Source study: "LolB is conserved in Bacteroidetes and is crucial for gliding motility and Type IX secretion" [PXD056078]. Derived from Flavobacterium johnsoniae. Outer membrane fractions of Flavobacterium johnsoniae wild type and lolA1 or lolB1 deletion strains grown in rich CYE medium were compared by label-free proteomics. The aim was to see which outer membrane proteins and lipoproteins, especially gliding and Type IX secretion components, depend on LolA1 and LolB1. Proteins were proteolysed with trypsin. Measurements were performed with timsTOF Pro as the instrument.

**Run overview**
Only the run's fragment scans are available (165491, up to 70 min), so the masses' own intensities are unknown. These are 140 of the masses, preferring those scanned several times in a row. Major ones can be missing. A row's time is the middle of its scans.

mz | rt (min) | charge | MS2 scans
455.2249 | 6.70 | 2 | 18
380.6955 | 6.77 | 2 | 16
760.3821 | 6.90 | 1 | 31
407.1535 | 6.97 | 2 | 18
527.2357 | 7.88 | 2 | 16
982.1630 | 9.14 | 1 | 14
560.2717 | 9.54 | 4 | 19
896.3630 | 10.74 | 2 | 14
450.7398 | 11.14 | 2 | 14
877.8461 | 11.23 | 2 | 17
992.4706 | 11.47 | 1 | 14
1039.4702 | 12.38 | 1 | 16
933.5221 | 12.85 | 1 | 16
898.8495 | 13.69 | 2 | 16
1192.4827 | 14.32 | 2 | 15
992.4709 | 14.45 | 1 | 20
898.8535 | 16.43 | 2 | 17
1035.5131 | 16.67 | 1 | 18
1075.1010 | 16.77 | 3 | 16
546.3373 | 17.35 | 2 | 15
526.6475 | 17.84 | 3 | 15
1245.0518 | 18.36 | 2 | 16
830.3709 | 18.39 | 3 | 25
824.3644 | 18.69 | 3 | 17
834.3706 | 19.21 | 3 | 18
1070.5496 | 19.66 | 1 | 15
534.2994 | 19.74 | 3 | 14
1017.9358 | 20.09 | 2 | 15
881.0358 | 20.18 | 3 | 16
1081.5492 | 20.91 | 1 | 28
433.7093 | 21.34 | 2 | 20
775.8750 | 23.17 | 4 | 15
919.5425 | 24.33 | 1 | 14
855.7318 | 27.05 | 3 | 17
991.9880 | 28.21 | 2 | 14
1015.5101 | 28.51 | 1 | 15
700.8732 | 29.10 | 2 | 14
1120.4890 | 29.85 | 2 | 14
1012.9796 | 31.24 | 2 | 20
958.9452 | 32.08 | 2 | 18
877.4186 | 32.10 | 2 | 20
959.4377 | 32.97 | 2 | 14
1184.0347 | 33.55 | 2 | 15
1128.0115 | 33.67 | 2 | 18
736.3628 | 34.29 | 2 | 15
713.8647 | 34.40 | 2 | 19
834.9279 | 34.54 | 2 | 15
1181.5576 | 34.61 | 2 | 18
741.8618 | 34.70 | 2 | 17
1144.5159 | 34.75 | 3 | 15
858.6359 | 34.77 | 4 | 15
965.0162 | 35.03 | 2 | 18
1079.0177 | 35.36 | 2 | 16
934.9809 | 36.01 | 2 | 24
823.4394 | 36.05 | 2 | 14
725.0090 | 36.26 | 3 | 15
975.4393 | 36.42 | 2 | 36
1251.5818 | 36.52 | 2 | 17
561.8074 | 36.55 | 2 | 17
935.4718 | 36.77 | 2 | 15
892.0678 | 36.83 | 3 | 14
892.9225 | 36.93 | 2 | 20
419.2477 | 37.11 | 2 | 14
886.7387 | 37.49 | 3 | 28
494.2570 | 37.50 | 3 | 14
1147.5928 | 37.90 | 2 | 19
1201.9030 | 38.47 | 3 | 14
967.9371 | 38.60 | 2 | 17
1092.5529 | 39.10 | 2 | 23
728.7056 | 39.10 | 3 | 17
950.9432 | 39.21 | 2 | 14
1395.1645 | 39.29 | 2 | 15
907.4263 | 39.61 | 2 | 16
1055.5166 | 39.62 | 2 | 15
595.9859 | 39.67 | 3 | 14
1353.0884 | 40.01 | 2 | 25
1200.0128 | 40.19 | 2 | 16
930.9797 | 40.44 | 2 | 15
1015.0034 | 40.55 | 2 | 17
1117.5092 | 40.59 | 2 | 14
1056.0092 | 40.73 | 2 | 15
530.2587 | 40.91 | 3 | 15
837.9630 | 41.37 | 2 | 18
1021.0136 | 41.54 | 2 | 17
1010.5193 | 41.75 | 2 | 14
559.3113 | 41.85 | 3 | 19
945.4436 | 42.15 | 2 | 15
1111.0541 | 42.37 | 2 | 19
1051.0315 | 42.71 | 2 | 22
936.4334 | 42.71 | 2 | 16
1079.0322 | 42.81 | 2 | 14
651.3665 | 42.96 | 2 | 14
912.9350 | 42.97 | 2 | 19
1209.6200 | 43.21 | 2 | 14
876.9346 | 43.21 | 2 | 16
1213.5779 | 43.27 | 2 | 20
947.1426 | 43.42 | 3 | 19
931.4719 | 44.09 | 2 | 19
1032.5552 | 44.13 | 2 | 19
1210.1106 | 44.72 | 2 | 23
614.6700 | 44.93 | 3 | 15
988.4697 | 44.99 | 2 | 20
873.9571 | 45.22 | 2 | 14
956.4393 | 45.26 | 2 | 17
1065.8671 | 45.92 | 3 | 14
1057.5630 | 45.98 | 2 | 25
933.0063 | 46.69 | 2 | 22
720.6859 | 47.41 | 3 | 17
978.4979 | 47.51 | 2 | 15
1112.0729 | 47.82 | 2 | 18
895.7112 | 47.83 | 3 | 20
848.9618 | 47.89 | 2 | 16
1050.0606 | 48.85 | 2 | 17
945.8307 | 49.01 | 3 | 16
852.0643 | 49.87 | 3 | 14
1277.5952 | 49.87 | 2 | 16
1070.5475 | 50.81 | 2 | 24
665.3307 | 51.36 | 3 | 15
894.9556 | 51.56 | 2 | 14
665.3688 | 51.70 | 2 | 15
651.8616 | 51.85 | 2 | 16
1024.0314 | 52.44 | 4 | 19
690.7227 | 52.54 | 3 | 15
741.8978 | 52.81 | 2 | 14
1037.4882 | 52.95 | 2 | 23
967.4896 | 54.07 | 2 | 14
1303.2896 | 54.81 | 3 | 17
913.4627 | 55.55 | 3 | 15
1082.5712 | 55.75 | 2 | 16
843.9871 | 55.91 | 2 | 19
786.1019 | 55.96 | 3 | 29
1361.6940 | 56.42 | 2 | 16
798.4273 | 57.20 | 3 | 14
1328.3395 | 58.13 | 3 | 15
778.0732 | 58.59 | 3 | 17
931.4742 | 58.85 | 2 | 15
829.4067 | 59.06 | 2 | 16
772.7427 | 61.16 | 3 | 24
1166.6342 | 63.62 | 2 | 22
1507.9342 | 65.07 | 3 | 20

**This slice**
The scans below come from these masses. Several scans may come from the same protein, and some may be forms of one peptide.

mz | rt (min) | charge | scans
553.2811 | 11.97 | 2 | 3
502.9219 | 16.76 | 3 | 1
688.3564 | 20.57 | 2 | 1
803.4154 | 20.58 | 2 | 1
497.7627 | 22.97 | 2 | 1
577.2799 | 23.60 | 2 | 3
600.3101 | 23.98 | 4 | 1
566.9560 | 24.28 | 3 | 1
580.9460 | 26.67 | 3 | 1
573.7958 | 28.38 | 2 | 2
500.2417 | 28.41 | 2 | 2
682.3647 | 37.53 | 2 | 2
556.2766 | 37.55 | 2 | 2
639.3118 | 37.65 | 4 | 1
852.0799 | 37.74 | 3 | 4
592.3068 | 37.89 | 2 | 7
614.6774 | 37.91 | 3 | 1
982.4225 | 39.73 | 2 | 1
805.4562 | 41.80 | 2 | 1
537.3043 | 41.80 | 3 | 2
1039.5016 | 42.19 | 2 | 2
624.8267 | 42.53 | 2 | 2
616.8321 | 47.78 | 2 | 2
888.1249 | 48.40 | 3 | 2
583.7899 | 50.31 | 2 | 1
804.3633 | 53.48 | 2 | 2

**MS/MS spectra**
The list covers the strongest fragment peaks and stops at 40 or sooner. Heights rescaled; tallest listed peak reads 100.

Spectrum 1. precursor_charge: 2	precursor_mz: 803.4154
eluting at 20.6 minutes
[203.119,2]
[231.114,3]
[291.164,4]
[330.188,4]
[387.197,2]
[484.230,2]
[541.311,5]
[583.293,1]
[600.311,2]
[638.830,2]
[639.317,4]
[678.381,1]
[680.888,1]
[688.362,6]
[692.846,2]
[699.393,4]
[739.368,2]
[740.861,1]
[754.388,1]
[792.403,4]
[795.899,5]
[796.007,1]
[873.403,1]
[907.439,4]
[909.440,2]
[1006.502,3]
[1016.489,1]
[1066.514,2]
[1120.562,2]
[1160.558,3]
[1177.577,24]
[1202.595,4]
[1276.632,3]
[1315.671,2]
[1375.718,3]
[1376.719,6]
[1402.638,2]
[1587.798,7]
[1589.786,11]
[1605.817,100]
Match: VMVVGNVDNHHLSGK - 99%
Peak labels:
m/z 203.12: a2
m/z 231.11: b2
m/z 291.16: y3
m/z 330.19: b3
m/z 541.31: y5
m/z 583.29: b6-NH3
m/z 600.31: b6
m/z 638.83: y12++
m/z 678.38: y6
m/z 688.36: y13++
m/z 692.85: b13-H2O++
m/z 699.39: b7
m/z 792.40: y7
m/z 907.44: y8
m/z 1006.50: y9
m/z 1120.56: y10
m/z 1160.56: y11-NH3
m/z 1177.58: y11
m/z 1202.60: b11
m/z 1276.63: y12
m/z 1315.67: b12
m/z 1375.72: y13
m/z 1605.82: p

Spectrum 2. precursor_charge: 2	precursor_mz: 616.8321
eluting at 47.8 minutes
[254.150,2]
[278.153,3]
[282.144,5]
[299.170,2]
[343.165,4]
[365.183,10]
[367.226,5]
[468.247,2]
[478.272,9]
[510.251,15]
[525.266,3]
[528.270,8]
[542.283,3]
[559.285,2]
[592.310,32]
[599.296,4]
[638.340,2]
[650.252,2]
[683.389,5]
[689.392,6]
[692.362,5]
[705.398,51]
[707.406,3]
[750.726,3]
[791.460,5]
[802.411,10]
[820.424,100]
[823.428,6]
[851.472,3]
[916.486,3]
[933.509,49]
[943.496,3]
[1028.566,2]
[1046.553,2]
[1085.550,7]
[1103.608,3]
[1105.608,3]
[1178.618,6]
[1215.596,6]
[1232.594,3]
Match: EGLLDLNLSMK - 99%
Peak labels:
m/z 278.15: y2
m/z 282.14: b3-H2O
m/z 365.18: y3
m/z 478.27: y4
m/z 510.25: b5-H2O
m/z 528.27: b5
m/z 592.31: y5
m/z 705.40: y6
m/z 802.41: y7-H2O
m/z 820.42: y7
m/z 916.49: y8-NH3
m/z 933.51: y8
m/z 1028.57: y9-H2O
m/z 1103.61: y10

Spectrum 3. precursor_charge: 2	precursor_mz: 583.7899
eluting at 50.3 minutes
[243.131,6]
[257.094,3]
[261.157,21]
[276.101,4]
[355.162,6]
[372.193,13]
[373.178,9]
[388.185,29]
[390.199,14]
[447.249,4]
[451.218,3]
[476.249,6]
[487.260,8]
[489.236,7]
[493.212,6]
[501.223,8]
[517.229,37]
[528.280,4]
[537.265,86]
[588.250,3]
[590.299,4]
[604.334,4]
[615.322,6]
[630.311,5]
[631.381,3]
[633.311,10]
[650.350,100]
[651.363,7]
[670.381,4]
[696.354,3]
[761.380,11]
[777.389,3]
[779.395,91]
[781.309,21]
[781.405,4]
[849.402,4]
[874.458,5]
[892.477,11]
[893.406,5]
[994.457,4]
Match: (pyro)-QYLEIFENK - 99%
Peak labels:
m/z 257.09: b2-H2O
m/z 261.16: y2
m/z 372.19: y3-H2O
m/z 373.18: y3-NH3
m/z 388.19: b3
m/z 390.20: y3
m/z 489.24: a4
m/z 517.23: b4
m/z 528.28: y8++
m/z 537.27: y4
m/z 630.31: b5
m/z 650.35: y5
m/z 761.38: y6-H2O
m/z 777.39: b6
m/z 779.40: y6
m/z 874.46: y7-H2O
m/z 892.48: y7

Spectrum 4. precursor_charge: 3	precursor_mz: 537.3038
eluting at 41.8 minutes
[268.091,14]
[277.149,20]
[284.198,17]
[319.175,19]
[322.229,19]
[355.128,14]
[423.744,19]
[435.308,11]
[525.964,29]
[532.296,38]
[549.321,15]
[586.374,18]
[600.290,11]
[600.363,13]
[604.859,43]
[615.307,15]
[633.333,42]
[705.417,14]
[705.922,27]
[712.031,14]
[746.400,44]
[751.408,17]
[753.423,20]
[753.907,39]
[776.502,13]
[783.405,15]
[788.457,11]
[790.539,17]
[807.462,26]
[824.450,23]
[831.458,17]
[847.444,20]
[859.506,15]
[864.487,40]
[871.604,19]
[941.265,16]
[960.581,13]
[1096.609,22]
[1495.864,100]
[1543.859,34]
Match: NSSIIHVILTGGVGSR - 90%
Peak labels:
m/z 319.18: y3
m/z 423.74: b8-H2O++
m/z 604.86: y12++
m/z 633.33: y7
m/z 751.41: b7
m/z 859.51: y9
m/z 864.49: b8
m/z 1495.86: y15

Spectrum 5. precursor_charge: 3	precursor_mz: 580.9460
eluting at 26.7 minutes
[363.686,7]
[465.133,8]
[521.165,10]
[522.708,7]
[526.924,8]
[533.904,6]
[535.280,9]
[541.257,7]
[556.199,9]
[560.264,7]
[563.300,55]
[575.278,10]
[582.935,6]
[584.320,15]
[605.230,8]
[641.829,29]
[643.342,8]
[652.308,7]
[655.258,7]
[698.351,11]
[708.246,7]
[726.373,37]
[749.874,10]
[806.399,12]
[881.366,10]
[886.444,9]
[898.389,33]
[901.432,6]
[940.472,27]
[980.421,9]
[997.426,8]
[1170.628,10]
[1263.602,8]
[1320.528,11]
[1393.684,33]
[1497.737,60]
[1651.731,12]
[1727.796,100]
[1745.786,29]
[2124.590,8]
Match: ENSQDVKDVYSSLEK - 99%
Peak labels:
m/z 363.69: y6++
m/z 556.20: b5-H2O
m/z 563.30: y5
m/z 575.28: p-NH3+++
m/z 584.32: y10++
m/z 641.83: y11++
m/z 655.26: b6-H2O
m/z 726.37: y6
m/z 806.40: y14++
m/z 898.39: b8-H2O
m/z 940.47: y8
m/z 1393.68: y12-NH3
m/z 1497.74: y13

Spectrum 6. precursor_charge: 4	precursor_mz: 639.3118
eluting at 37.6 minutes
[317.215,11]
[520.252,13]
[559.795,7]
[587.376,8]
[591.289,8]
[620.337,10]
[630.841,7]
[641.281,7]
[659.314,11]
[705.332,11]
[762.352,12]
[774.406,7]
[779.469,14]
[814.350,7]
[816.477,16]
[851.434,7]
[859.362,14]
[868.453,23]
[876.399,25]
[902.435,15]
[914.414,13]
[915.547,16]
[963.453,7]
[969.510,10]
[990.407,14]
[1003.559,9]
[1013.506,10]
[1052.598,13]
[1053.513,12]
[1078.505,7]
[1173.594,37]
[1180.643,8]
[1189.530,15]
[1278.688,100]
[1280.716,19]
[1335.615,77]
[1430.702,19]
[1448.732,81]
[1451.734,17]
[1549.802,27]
Match: GHPIDANGNMVIGC(cam)DSHTTFLGLK - 99%
Peak labels:
m/z 317.22: y3
m/z 520.25: b5
m/z 559.80: y10++
m/z 591.29: b6
m/z 659.31: y12-H2O++
m/z 705.33: b7
m/z 762.35: b8
m/z 774.41: y14++
m/z 779.47: y7
m/z 859.36: b9-NH3
m/z 876.40: b9
m/z 990.41: b10-NH3
m/z 1003.56: y9
m/z 1430.70: y13-H2O
m/z 1448.73: y13

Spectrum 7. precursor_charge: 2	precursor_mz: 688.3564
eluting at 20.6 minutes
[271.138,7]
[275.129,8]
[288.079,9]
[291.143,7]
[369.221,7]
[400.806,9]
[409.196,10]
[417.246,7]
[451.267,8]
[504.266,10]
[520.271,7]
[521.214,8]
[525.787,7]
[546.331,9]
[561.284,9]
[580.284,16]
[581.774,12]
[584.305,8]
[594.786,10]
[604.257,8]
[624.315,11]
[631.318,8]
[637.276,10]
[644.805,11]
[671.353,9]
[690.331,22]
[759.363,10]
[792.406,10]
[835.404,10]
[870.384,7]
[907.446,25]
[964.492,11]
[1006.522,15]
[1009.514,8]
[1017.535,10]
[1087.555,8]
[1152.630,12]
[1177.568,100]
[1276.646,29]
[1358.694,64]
Relative to scan 1, this peptide measures about 230.12 Da lighter. Shared peaks include scan 1's y7, y8, y9, y11 and y12.
Match: VVGNVDNHHLSGK - 99%
Peak labels:
m/z 271.14: VGN internal
m/z 409.20: b8-H2O++
m/z 451.27: b5-H2O
m/z 580.28: y11-H2O++
m/z 584.31: b6
m/z 792.41: y7
m/z 835.40: b8
m/z 907.45: y8
m/z 1006.52: y9
m/z 1177.57: y11
m/z 1276.65: y12

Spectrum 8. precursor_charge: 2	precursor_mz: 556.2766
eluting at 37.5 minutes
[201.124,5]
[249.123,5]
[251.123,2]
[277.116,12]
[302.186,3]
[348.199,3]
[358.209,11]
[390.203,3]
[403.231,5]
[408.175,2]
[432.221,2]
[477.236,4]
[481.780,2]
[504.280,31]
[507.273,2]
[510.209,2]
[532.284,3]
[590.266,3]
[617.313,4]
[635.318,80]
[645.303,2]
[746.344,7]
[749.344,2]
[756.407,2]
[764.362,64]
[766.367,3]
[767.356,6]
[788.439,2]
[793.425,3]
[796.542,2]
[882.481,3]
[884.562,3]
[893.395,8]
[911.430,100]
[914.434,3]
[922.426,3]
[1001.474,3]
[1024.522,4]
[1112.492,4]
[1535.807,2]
Match: SLFEMTVER - 99%
Peak labels:
m/z 201.12: b2
m/z 390.20: LFE internal
m/z 403.23: y3
m/z 477.24: b4
m/z 504.28: y4
m/z 590.27: b5-H2O
m/z 617.31: y5-H2O
m/z 635.32: y5
m/z 764.36: y6
m/z 911.43: y7
m/z 1024.52: y8

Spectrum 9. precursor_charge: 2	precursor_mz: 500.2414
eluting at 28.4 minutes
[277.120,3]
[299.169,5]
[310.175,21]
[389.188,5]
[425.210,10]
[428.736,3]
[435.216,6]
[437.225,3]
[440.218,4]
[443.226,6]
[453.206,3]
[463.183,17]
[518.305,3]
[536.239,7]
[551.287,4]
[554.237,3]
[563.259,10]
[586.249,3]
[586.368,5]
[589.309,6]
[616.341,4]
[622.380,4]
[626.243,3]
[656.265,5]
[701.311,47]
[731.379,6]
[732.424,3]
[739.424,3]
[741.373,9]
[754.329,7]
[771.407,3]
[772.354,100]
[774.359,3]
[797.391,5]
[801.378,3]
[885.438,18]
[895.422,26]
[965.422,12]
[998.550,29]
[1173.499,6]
Match: NLAFEDYK - 99%
Peak labels:
m/z 277.12: FE internal
m/z 299.17: b3
m/z 310.18: y2
m/z 425.21: y3
m/z 443.23: y7++
m/z 463.18: AFED internal
m/z 536.24: y4-H2O
m/z 554.24: y4
m/z 701.31: y5
m/z 754.33: y6-H2O
m/z 772.35: y6
m/z 885.44: y7

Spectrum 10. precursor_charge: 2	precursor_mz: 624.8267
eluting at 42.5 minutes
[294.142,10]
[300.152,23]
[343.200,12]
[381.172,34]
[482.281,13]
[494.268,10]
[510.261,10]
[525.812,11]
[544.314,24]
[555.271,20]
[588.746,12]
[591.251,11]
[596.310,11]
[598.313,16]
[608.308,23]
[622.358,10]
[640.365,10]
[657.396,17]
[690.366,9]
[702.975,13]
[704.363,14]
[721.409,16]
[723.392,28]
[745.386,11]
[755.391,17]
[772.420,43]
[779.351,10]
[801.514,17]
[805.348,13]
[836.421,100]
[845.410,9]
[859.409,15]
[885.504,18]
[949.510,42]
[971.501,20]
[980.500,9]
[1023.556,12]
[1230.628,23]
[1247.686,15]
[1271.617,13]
Against scan 2, the neutral mass is about 15.99 Da heavier. Moved by the same mass: scan 2's y4 to 494.27, y5 to 608.31, y7 to 836.42, y8 to 949.51.
Match: EGLLDLNLSM(ox)K - 90%
Peak labels:
m/z 300.15: b3
m/z 494.27: y4
m/z 510.26: b5-H2O
m/z 544.31: y5-CH4SO
m/z 608.31: y5
m/z 657.40: y6-CH4SO
m/z 704.36: y6-NH3
m/z 755.39: b7
m/z 772.42: y7-CH4SO
m/z 836.42: y7
m/z 885.50: y8-CH4SO
m/z 949.51: y8

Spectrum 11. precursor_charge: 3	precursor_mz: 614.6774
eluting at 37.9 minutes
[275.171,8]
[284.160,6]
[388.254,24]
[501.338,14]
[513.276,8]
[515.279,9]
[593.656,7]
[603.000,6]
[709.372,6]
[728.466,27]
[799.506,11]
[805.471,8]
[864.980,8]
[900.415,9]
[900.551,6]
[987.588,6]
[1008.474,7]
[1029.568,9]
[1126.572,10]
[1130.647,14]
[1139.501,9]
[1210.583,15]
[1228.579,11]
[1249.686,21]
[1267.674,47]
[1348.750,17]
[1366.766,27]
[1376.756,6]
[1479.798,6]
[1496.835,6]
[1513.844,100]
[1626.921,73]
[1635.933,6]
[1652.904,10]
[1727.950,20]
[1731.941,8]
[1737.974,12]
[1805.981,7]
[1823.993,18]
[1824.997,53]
Match: NTIFVHTETANLILQK - 99%
Peak labels:
m/z 275.17: y2
m/z 388.25: y3
m/z 501.34: y4
m/z 728.47: y6
m/z 799.51: y7
m/z 900.55: y8
m/z 1130.65: y10
m/z 1210.58: b11-H2O
m/z 1228.58: b11
m/z 1249.69: y11-H2O
m/z 1348.75: y12-H2O
m/z 1366.77: y12
m/z 1513.84: y13
m/z 1626.92: y14
m/z 1727.95: y15

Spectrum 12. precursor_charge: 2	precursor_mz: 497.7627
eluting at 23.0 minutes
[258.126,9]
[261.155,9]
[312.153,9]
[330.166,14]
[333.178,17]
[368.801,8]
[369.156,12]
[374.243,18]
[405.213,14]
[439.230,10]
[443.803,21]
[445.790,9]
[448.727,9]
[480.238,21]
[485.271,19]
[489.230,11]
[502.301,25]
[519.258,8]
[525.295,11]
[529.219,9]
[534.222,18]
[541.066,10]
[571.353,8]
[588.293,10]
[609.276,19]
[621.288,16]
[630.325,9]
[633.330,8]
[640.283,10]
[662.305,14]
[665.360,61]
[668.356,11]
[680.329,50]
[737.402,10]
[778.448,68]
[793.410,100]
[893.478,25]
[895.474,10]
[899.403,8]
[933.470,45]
Match: TDLYQINK - 99%
Peak labels:
m/z 261.16: y2
m/z 312.15: b3-H2O
m/z 330.17: b3
m/z 333.18: y5++
m/z 374.24: y3
m/z 405.21: LYQ internal
m/z 485.27: y4-NH3
m/z 502.30: y4
m/z 519.26: YQIN internal
m/z 621.29: b5
m/z 665.36: y5
m/z 778.45: y6
m/z 893.48: y7

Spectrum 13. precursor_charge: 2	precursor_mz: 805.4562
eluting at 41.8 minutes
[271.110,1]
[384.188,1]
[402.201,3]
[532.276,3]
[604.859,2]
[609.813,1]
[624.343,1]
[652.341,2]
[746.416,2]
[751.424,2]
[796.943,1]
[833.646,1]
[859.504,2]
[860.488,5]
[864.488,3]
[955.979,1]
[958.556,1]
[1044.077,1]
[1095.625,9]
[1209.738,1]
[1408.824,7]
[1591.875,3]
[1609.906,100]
Same neutral mass as scan 4, at another charge and at about the same time. Recurring here: scan 4's b7, b8, y9 and y12++.
Match: NSSIIHVILTGGVGSR - 90%
Peak labels:
m/z 384.19: b4-H2O
m/z 402.20: b4
m/z 532.28: y6
m/z 604.86: y12++
m/z 624.34: a6
m/z 652.34: b6
m/z 746.42: y8
m/z 751.42: b7
m/z 796.94: p-NH3++
m/z 859.50: y9
m/z 864.49: b8
m/z 958.56: y10
m/z 1095.63: y11
m/z 1408.82: y14
m/z 1609.91: p

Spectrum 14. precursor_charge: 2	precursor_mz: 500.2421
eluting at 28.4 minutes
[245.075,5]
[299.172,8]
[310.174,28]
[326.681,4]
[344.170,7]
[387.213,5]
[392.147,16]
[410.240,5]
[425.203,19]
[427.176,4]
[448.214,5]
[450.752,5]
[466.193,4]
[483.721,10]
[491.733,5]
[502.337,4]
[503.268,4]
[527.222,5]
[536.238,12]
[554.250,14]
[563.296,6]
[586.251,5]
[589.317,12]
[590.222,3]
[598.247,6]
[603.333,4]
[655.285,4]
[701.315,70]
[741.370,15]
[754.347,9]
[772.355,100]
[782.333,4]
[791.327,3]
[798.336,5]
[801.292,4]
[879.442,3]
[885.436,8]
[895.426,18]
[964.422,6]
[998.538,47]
The same precursor as scan 9 and at about the same time. The peaks in common include scan 9's b3, y2, y3, y4, y5, y6 and y7.
Match: NLAFEDYK - 99%
Peak labels:
m/z 245.08: ED internal
m/z 299.17: b3
m/z 310.17: y2
m/z 392.15: FED internal
m/z 425.20: y3
m/z 491.73: p-NH3++
m/z 536.24: y4-H2O
m/z 554.25: y4
m/z 701.32: y5
m/z 754.35: y6-H2O
m/z 772.36: y6
m/z 885.44: y7

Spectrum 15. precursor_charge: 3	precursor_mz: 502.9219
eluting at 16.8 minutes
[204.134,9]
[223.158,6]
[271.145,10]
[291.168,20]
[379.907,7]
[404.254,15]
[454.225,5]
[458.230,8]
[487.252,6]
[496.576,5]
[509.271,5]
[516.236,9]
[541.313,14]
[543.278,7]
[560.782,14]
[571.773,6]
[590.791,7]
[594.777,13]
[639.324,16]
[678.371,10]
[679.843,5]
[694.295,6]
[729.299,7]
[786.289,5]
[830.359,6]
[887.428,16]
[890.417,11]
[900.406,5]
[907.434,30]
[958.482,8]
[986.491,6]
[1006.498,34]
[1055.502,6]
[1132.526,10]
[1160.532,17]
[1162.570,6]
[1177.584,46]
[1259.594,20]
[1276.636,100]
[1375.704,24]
Compared with scan 1, the neutral mass is about 99.07 Da lighter. Recurring here: that scan's y3, y5, y6, y8, y9, y11, y12 and y13.
Match: MVVGNVDNHHLSGK - 99%
Peak labels:
m/z 204.13: y2
m/z 291.17: y3
m/z 404.25: y4
m/z 454.23: y8++
m/z 541.31: y5
m/z 560.78: y10++
m/z 678.37: y6
m/z 679.84: y13-NH3++
m/z 890.42: y8-NH3
m/z 907.43: y8
m/z 1006.50: y9
m/z 1160.53: y11-NH3
m/z 1177.58: y11
m/z 1259.59: y12-NH3
m/z 1276.64: y12
m/z 1375.70: y13

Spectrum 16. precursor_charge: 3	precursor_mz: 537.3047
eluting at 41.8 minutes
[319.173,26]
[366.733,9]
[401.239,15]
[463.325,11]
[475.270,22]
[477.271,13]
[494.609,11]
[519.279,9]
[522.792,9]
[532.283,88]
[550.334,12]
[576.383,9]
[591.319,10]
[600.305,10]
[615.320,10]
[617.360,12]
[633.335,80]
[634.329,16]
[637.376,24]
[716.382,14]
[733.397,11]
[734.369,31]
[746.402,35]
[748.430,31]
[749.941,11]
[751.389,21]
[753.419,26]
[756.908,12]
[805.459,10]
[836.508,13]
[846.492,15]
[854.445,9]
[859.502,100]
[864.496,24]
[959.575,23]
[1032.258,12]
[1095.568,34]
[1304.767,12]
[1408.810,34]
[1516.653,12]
The same precursor as scan 4 and at about the same time. The peaks in common include that scan's b8, y3, y7 and y9.
Match: NSSIIHVILTGGVGSR - 99%
Peak labels:
m/z 319.17: y3
m/z 401.24: SSII internal
m/z 475.27: y5
m/z 532.28: y6
m/z 615.32: y7-H2O
m/z 633.34: y7
m/z 634.33: b6-H2O
m/z 637.38: b13-H2O++
m/z 733.40: b7-H2O
m/z 734.37: b7-NH3
m/z 746.40: y8
m/z 748.43: y15++
m/z 805.46: p++
m/z 846.49: b8-H2O
m/z 859.50: y9
m/z 864.50: b8
m/z 959.58: b9-H2O
m/z 1304.77: y13-NH3
m/z 1408.81: y14

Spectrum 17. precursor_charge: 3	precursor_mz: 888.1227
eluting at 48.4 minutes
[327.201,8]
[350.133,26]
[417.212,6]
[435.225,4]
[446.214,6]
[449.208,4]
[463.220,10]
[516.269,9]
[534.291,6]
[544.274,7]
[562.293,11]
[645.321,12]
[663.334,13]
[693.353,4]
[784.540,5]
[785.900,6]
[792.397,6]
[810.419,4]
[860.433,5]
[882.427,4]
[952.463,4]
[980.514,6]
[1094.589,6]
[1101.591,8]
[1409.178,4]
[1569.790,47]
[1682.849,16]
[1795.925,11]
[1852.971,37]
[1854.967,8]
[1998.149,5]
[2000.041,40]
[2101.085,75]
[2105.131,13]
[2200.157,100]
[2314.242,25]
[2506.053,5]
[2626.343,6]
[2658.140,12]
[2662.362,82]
Match: EGYIVTFGIIPTKPETGYGYIESK - 90%
Peak labels:
m/z 327.20: PTK internal
m/z 350.13: b3
m/z 435.23: a4
m/z 463.22: b4
m/z 534.29: a5
m/z 544.27: b5-H2O
m/z 562.29: b5
m/z 645.32: b6-H2O
m/z 663.33: b6
m/z 792.40: b7-H2O
m/z 810.42: b7
m/z 980.51: b9
m/z 1569.79: y14
m/z 1682.85: y15
m/z 1795.93: y16
m/z 1852.97: y17
m/z 2000.04: y18
m/z 2101.09: y19
m/z 2200.16: y20
m/z 2662.36: p

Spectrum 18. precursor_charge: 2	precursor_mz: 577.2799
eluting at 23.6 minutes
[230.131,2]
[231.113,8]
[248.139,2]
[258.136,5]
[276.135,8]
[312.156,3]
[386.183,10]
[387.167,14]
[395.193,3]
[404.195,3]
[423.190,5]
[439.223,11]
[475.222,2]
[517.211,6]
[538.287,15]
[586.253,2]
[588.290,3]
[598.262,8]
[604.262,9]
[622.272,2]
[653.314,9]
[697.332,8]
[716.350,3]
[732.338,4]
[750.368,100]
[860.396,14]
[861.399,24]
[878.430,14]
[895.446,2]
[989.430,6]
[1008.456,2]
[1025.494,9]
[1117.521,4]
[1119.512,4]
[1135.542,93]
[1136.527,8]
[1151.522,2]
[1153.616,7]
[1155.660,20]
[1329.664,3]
Match: QFQPDVYEK - 99%
Peak labels:
m/z 248.14: a2
m/z 276.14: b2
m/z 312.16: PDV internal
m/z 386.18: b3-H2O
m/z 387.17: b3-NH3
m/z 404.20: b3
m/z 439.22: y3
m/z 475.22: PDVY internal
m/z 538.29: y4
m/z 598.26: b5-H2O
m/z 604.26: PDVYE internal
m/z 653.31: y5
m/z 697.33: b6-H2O
m/z 750.37: y6
m/z 860.40: b7-H2O
m/z 861.40: y7-NH3
m/z 878.43: y7
m/z 989.43: b8-H2O
m/z 1008.46: y8-NH3
m/z 1025.49: y8

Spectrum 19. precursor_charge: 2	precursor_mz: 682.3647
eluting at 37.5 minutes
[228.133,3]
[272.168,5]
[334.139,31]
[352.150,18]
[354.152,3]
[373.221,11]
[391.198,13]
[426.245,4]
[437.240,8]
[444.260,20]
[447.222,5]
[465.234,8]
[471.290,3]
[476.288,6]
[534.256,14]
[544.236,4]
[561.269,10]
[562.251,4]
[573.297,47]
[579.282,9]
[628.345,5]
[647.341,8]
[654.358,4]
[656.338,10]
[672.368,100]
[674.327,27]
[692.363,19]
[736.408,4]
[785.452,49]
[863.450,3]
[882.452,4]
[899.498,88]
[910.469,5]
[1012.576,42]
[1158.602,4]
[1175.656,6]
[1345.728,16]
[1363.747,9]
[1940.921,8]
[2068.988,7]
Match: TSYLNIVEATPR - 99%
Peak labels:
m/z 228.13: LN internal
m/z 272.17: y2
m/z 334.14: b3-H2O
m/z 352.15: b3
m/z 373.22: y3
m/z 391.20: YLN internal
m/z 426.25: y4-H2O
m/z 437.24: a4
m/z 444.26: y4
m/z 447.22: b4-H2O
m/z 465.23: b4
m/z 561.27: b5-H2O
m/z 562.25: b5-NH3
m/z 573.30: y5
m/z 579.28: b5
m/z 654.36: y6-H2O
m/z 672.37: y6
m/z 692.36: b6
m/z 785.45: y7
m/z 882.45: y8-NH3
m/z 899.50: y8
m/z 1012.58: y9
m/z 1158.60: y10-NH3
m/z 1175.66: y10

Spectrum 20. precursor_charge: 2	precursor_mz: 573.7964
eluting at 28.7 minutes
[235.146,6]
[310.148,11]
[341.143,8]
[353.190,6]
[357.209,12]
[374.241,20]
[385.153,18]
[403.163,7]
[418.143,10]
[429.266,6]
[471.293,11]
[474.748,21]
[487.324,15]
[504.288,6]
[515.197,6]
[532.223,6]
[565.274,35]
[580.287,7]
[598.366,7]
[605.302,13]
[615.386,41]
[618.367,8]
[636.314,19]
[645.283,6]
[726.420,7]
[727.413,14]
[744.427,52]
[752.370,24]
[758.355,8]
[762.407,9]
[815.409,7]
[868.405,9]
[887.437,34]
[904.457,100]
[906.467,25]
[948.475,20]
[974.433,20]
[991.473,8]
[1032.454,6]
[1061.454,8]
Match: ELC(cam)EQLNLK - 99%
Peak labels:
m/z 374.24: y3
m/z 385.15: b3-H2O
m/z 403.16: b3
m/z 418.14: C(cam)EQ internal
m/z 487.32: y4
m/z 615.39: y5
m/z 726.42: y6-H2O
m/z 744.43: y6
m/z 887.44: y7-NH3
m/z 904.46: y7

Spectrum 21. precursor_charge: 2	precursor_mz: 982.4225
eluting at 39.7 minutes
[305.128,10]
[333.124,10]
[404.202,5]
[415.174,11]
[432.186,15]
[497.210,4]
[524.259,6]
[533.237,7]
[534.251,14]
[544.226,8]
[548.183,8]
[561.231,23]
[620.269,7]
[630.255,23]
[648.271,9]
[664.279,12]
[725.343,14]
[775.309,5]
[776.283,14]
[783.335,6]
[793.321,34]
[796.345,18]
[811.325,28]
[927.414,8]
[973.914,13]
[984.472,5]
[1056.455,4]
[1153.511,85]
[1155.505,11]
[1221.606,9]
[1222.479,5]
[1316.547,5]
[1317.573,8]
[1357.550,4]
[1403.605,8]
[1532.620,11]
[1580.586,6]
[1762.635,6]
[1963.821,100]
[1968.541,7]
Match: NSMVESYPEMANSYWR - 99%
Peak labels:
m/z 305.13: a3
m/z 333.12: b3
m/z 432.19: b4
m/z 524.26: y3
m/z 533.24: a5
m/z 561.23: b5
m/z 620.27: a6
m/z 630.26: b6-H2O
m/z 648.27: b6
m/z 725.34: y5
m/z 783.34: a7
m/z 793.32: b7-H2O
m/z 811.33: b7
m/z 927.41: y7
m/z 973.91: p-NH3++
m/z 1056.46: y8
m/z 1153.51: y9
m/z 1222.48: b11-NH3
m/z 1316.55: y10
m/z 1403.61: y11
m/z 1532.62: y12
m/z 1963.82: p

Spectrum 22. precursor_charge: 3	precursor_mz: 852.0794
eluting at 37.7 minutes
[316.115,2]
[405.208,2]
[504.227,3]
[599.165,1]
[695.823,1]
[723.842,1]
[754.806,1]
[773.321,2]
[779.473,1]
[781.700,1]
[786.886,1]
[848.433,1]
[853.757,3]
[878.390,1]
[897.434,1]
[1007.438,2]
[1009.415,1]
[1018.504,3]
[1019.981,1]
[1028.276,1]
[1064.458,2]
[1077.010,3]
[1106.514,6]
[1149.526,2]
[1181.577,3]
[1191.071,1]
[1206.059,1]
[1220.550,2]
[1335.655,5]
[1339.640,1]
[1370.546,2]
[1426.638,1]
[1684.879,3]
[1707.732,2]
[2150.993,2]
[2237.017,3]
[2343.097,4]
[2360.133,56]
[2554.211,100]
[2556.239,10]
Match: GHPIDANGNMVIGC(cam)DSHTTFLGLK - 60%
Peak labels:
m/z 504.23: b10++
m/z 779.47: y7
m/z 1007.44: b10
m/z 1106.51: b11
m/z 1335.66: y12
m/z 2343.10: y22-NH3
m/z 2360.13: y22

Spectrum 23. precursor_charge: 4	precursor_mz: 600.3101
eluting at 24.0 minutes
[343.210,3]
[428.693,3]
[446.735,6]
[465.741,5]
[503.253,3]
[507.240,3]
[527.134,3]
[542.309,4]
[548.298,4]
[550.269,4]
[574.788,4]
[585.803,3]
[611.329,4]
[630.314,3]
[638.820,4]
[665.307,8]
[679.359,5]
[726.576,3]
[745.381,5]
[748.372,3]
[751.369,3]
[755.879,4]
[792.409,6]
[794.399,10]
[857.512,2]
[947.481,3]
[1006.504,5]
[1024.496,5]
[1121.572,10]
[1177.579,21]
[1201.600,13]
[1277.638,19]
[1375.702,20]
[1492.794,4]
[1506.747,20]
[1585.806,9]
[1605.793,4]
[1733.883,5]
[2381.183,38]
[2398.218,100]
Compared with scan 1, this peptide measures about 792.40 Da heavier. Recurring here: that scan's y7, y9, y11, y12++ and y13.
Match: NNHLADKVMVVGNVDNHHLSGK - 90%
Peak labels:
m/z 446.74: b8++
m/z 503.25: b9-H2O++
m/z 550.27: b5
m/z 611.33: b11++
m/z 630.31: y12-NH3++
m/z 638.82: y12++
m/z 665.31: b6
m/z 679.36: y13-H2O++
m/z 751.37: b21+++
m/z 792.41: y7
m/z 794.40: y15-H2O++
m/z 1006.50: y9
m/z 1177.58: y11
m/z 1375.70: y13
m/z 1506.75: y14
m/z 1605.79: y15
m/z 1733.88: y16

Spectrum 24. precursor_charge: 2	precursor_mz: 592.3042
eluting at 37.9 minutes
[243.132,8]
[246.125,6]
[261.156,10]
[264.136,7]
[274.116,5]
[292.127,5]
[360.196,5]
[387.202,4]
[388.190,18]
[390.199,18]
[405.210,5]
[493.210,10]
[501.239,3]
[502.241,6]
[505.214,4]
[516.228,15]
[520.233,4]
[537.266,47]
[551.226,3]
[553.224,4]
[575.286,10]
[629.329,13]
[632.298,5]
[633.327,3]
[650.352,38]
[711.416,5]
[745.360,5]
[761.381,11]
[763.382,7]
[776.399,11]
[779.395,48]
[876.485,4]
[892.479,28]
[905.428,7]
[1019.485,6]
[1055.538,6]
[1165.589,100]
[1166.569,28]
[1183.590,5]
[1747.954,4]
Against scan 3, this peptide measures about 17.03 Da heavier. Recurring here: scan 3's y2, y3, y4, y5, y6 and y7. Shifted by that mass: scan 3's b3 to 405.21.
Match: QYLEIFENK - 99%
Peak labels:
m/z 243.13: LE internal
m/z 261.16: y2
m/z 264.14: a2
m/z 274.12: b2-H2O
m/z 292.13: b2
m/z 387.20: b3-H2O
m/z 388.19: b3-NH3
m/z 390.20: y3
m/z 405.21: b3
m/z 537.27: y4
m/z 629.33: b5-H2O
m/z 633.33: y5-NH3
m/z 650.35: y5
m/z 761.38: y6-H2O
m/z 776.40: b6-H2O
m/z 779.40: y6
m/z 892.48: y7
m/z 1019.49: b8-H2O
m/z 1055.54: y8

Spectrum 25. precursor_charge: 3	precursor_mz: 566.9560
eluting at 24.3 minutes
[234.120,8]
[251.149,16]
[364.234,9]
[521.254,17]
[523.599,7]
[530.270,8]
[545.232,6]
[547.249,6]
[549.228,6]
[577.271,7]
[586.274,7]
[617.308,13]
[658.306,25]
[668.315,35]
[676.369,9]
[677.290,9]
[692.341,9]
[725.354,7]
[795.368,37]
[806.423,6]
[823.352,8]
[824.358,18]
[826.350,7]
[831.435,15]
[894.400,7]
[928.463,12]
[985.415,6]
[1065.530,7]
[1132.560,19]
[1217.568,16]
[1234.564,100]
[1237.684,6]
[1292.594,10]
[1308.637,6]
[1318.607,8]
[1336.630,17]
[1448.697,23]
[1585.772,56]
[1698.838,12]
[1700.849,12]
Match: IHITPNEVHHWGMK - 99%
Peak labels:
m/z 251.15: b2
m/z 364.23: b3
m/z 521.25: y4
m/z 577.27: PNEVH internal
m/z 658.31: y5
m/z 668.32: y11++
m/z 676.37: b6
m/z 795.37: y6
m/z 1217.57: y10-NH3
m/z 1234.56: y10
m/z 1318.61: y11-NH3
m/z 1448.70: y12
m/z 1585.77: y13
m/z 1698.84: p

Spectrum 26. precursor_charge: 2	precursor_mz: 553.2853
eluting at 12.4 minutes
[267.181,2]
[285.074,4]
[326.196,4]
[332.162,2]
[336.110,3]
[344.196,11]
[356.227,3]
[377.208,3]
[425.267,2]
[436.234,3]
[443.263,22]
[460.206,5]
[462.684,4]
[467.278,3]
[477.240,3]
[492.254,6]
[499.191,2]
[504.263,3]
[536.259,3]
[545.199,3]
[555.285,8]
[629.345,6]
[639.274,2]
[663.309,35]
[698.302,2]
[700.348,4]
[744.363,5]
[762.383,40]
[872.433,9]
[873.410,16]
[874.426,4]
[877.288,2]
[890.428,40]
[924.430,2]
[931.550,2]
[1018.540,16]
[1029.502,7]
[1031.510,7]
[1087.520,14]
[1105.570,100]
Match: SKQVWDQSK - 99%
Peak labels:
m/z 332.16: y5++
m/z 344.20: b3
m/z 443.26: b4
m/z 460.21: y4-NH3
m/z 477.24: y4
m/z 629.35: b5
m/z 663.31: y5
m/z 744.36: b6
m/z 762.38: y6
m/z 872.43: b7
m/z 873.41: y7-NH3
m/z 890.43: y7
m/z 1018.54: y8
m/z 1105.57: p

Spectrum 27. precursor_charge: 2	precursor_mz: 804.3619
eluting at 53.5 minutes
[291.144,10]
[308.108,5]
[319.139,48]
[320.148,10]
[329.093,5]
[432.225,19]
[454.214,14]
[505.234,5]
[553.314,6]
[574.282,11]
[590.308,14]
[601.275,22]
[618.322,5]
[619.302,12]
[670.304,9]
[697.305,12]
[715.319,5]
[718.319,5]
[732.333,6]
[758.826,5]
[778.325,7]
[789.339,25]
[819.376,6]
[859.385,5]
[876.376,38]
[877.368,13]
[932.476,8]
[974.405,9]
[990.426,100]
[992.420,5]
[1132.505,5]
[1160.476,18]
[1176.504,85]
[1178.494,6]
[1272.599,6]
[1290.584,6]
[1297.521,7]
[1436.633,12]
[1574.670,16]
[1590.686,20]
Match: GNFLWNSGMFC(cam)FK - 99%
Peak labels:
m/z 291.14: a3
m/z 308.11: FC(cam) internal
m/z 319.14: b3
m/z 432.23: b4
m/z 454.21: y3
m/z 601.28: y4
m/z 715.32: b6-NH3
m/z 732.33: b6
m/z 789.34: y6
m/z 819.38: b7
m/z 859.39: b8-NH3
m/z 876.38: y7
m/z 990.43: y8
m/z 1176.50: y9
m/z 1297.52: b11-NH3
m/z 1436.63: y11

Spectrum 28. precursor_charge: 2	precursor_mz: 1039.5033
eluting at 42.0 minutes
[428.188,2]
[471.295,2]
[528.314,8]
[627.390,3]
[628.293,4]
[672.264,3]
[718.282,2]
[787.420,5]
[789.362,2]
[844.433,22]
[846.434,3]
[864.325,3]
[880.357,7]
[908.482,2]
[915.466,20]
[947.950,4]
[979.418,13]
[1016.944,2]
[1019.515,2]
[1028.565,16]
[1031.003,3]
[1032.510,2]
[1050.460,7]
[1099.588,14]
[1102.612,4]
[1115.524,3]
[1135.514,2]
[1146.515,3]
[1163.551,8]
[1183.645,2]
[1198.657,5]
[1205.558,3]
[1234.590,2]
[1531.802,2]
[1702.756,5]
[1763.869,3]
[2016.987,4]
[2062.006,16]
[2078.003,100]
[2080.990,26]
Match: AIENEC(cam)YVAIAGC(cam)VGNLPK - 99%
Peak labels:
m/z 471.30: y4
m/z 528.31: y5
m/z 627.39: y6
m/z 787.42: y7
m/z 844.43: y8
m/z 880.36: b7
m/z 915.47: y9
m/z 979.42: b8
m/z 1028.57: y10
m/z 1031.00: p-NH3++
m/z 1050.46: b9
m/z 1099.59: y11
m/z 1146.52: b10-NH3
m/z 1163.55: b10
m/z 1198.66: y12
m/z 1234.59: b11
m/z 2078.00: p

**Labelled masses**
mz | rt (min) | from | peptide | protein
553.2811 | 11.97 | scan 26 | SKQVWDQSK | Mannose-1-phosphate guanylyltransferase (GDP) (A5FN33)
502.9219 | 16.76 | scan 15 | MVVGNVDNHHLSGK | Mannose-1-phosphate guanylyltransferase (GDP) (A5FN33)
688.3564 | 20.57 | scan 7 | VVGNVDNHHLSGK | Mannose-1-phosphate guanylyltransferase (GDP) (A5FN33)
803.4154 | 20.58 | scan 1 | VMVVGNVDNHHLSGK | Mannose-1-phosphate guanylyltransferase (GDP) (A5FN33)
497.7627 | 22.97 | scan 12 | TDLYQINK | Predicted amidohydrolase (A0A1M5R9G8)
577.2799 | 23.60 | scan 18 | QFQPDVYEK | Mannose-1-phosphate guanylyltransferase (GDP) (A5FN33)
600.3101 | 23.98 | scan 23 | NNHLADKVMVVGNVDNHHLSGK | Mannose-1-phosphate guanylyltransferase (GDP) (A5FN33)
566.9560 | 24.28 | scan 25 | IHITPNEVHHWGMK | Predicted amidohydrolase (A0A1M5R9G8)
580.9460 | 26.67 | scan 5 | ENSQDVKDVYSSLEK | Mannose-1-phosphate guanylyltransferase (GDP) (A5FN33)
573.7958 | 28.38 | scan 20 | ELC(cam)EQLNLK | Predicted amidohydrolase (A0A1M5R9G8)
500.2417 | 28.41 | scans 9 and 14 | NLAFEDYK | Predicted amidohydrolase (A0A1M5R9G8)
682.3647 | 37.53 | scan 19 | TSYLNIVEATPR | Mannose-1-phosphate guanylyltransferase (GDP) (A5FN33)
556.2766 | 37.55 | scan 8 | SLFEMTVER | Mannose-1-phosphate guanylyltransferase (GDP) (A5FN33)
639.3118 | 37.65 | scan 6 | GHPIDANGNMVIGC(cam)DSHTTFLGLK | Mannose-1-phosphate guanylyltransferase (GDP) (A5FN33)
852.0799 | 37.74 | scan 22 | GHPIDANGNMVIGC(cam)DSHTTFLGLK (uncertain) | Mannose-1-phosphate guanylyltransferase (GDP) (A5FN33), if the peptide is right
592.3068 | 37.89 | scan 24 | QYLEIFENK | Mannose-1-phosphate guanylyltransferase (GDP) (A5FN33)
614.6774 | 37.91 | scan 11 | NTIFVHTETANLILQK | Mannose-1-phosphate guanylyltransferase (GDP) (A5FN33)
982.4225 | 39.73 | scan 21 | NSMVESYPEMANSYWR | Predicted amidohydrolase (A0A1M5R9G8)
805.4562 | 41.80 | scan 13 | NSSIIHVILTGGVGSR | Mannose-1-phosphate guanylyltransferase (GDP) (A5FN33)
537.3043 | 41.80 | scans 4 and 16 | NSSIIHVILTGGVGSR | Mannose-1-phosphate guanylyltransferase (GDP) (A5FN33)
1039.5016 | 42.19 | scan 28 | AIENEC(cam)YVAIAGC(cam)VGNLPK | Predicted amidohydrolase (A0A1M5R9G8)
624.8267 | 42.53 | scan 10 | EGLLDLNLSM(ox)K | Mannose-1-phosphate guanylyltransferase (GDP) (A5FN33)
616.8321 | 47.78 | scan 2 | EGLLDLNLSMK | Mannose-1-phosphate guanylyltransferase (GDP) (A5FN33)
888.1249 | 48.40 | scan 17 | EGYIVTFGIIPTKPETGYGYIESK | Mannose-1-phosphate guanylyltransferase (GDP) (A5FN33)
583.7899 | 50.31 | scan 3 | (pyro)-QYLEIFENK | Mannose-1-phosphate guanylyltransferase (GDP) (A5FN33)
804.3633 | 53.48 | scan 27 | GNFLWNSGMFC(cam)FK | Mannose-1-phosphate guanylyltransferase (GDP) (A5FN33)

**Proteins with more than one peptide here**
- Scans 1, 2, 3, 4, 5, 6, 7, 8, 10, 11, 13, 15, 16, 17, 18, 19, 23, 24, 26 and 27: 16 peptides of Mannose-1-phosphate guanylyltransferase (GDP) (Fjoh_0355, A5FN33). These scans cover residues 4-19, 31-70, 77-88, 135-158, 181-193, 203-231 and 274-328 of its 335 residues. Scan 22 may belong here too.
- Scans 9, 12, 14, 20, 21, 25 and 28: 6 peptides of Predicted amidohydrolase (SAMN05444388_10864, A0A1M5R9G8). These scans cover residues 26-33, 37-52, 141-149, 355-368, 431-449 and 513-520 of its 522 residues.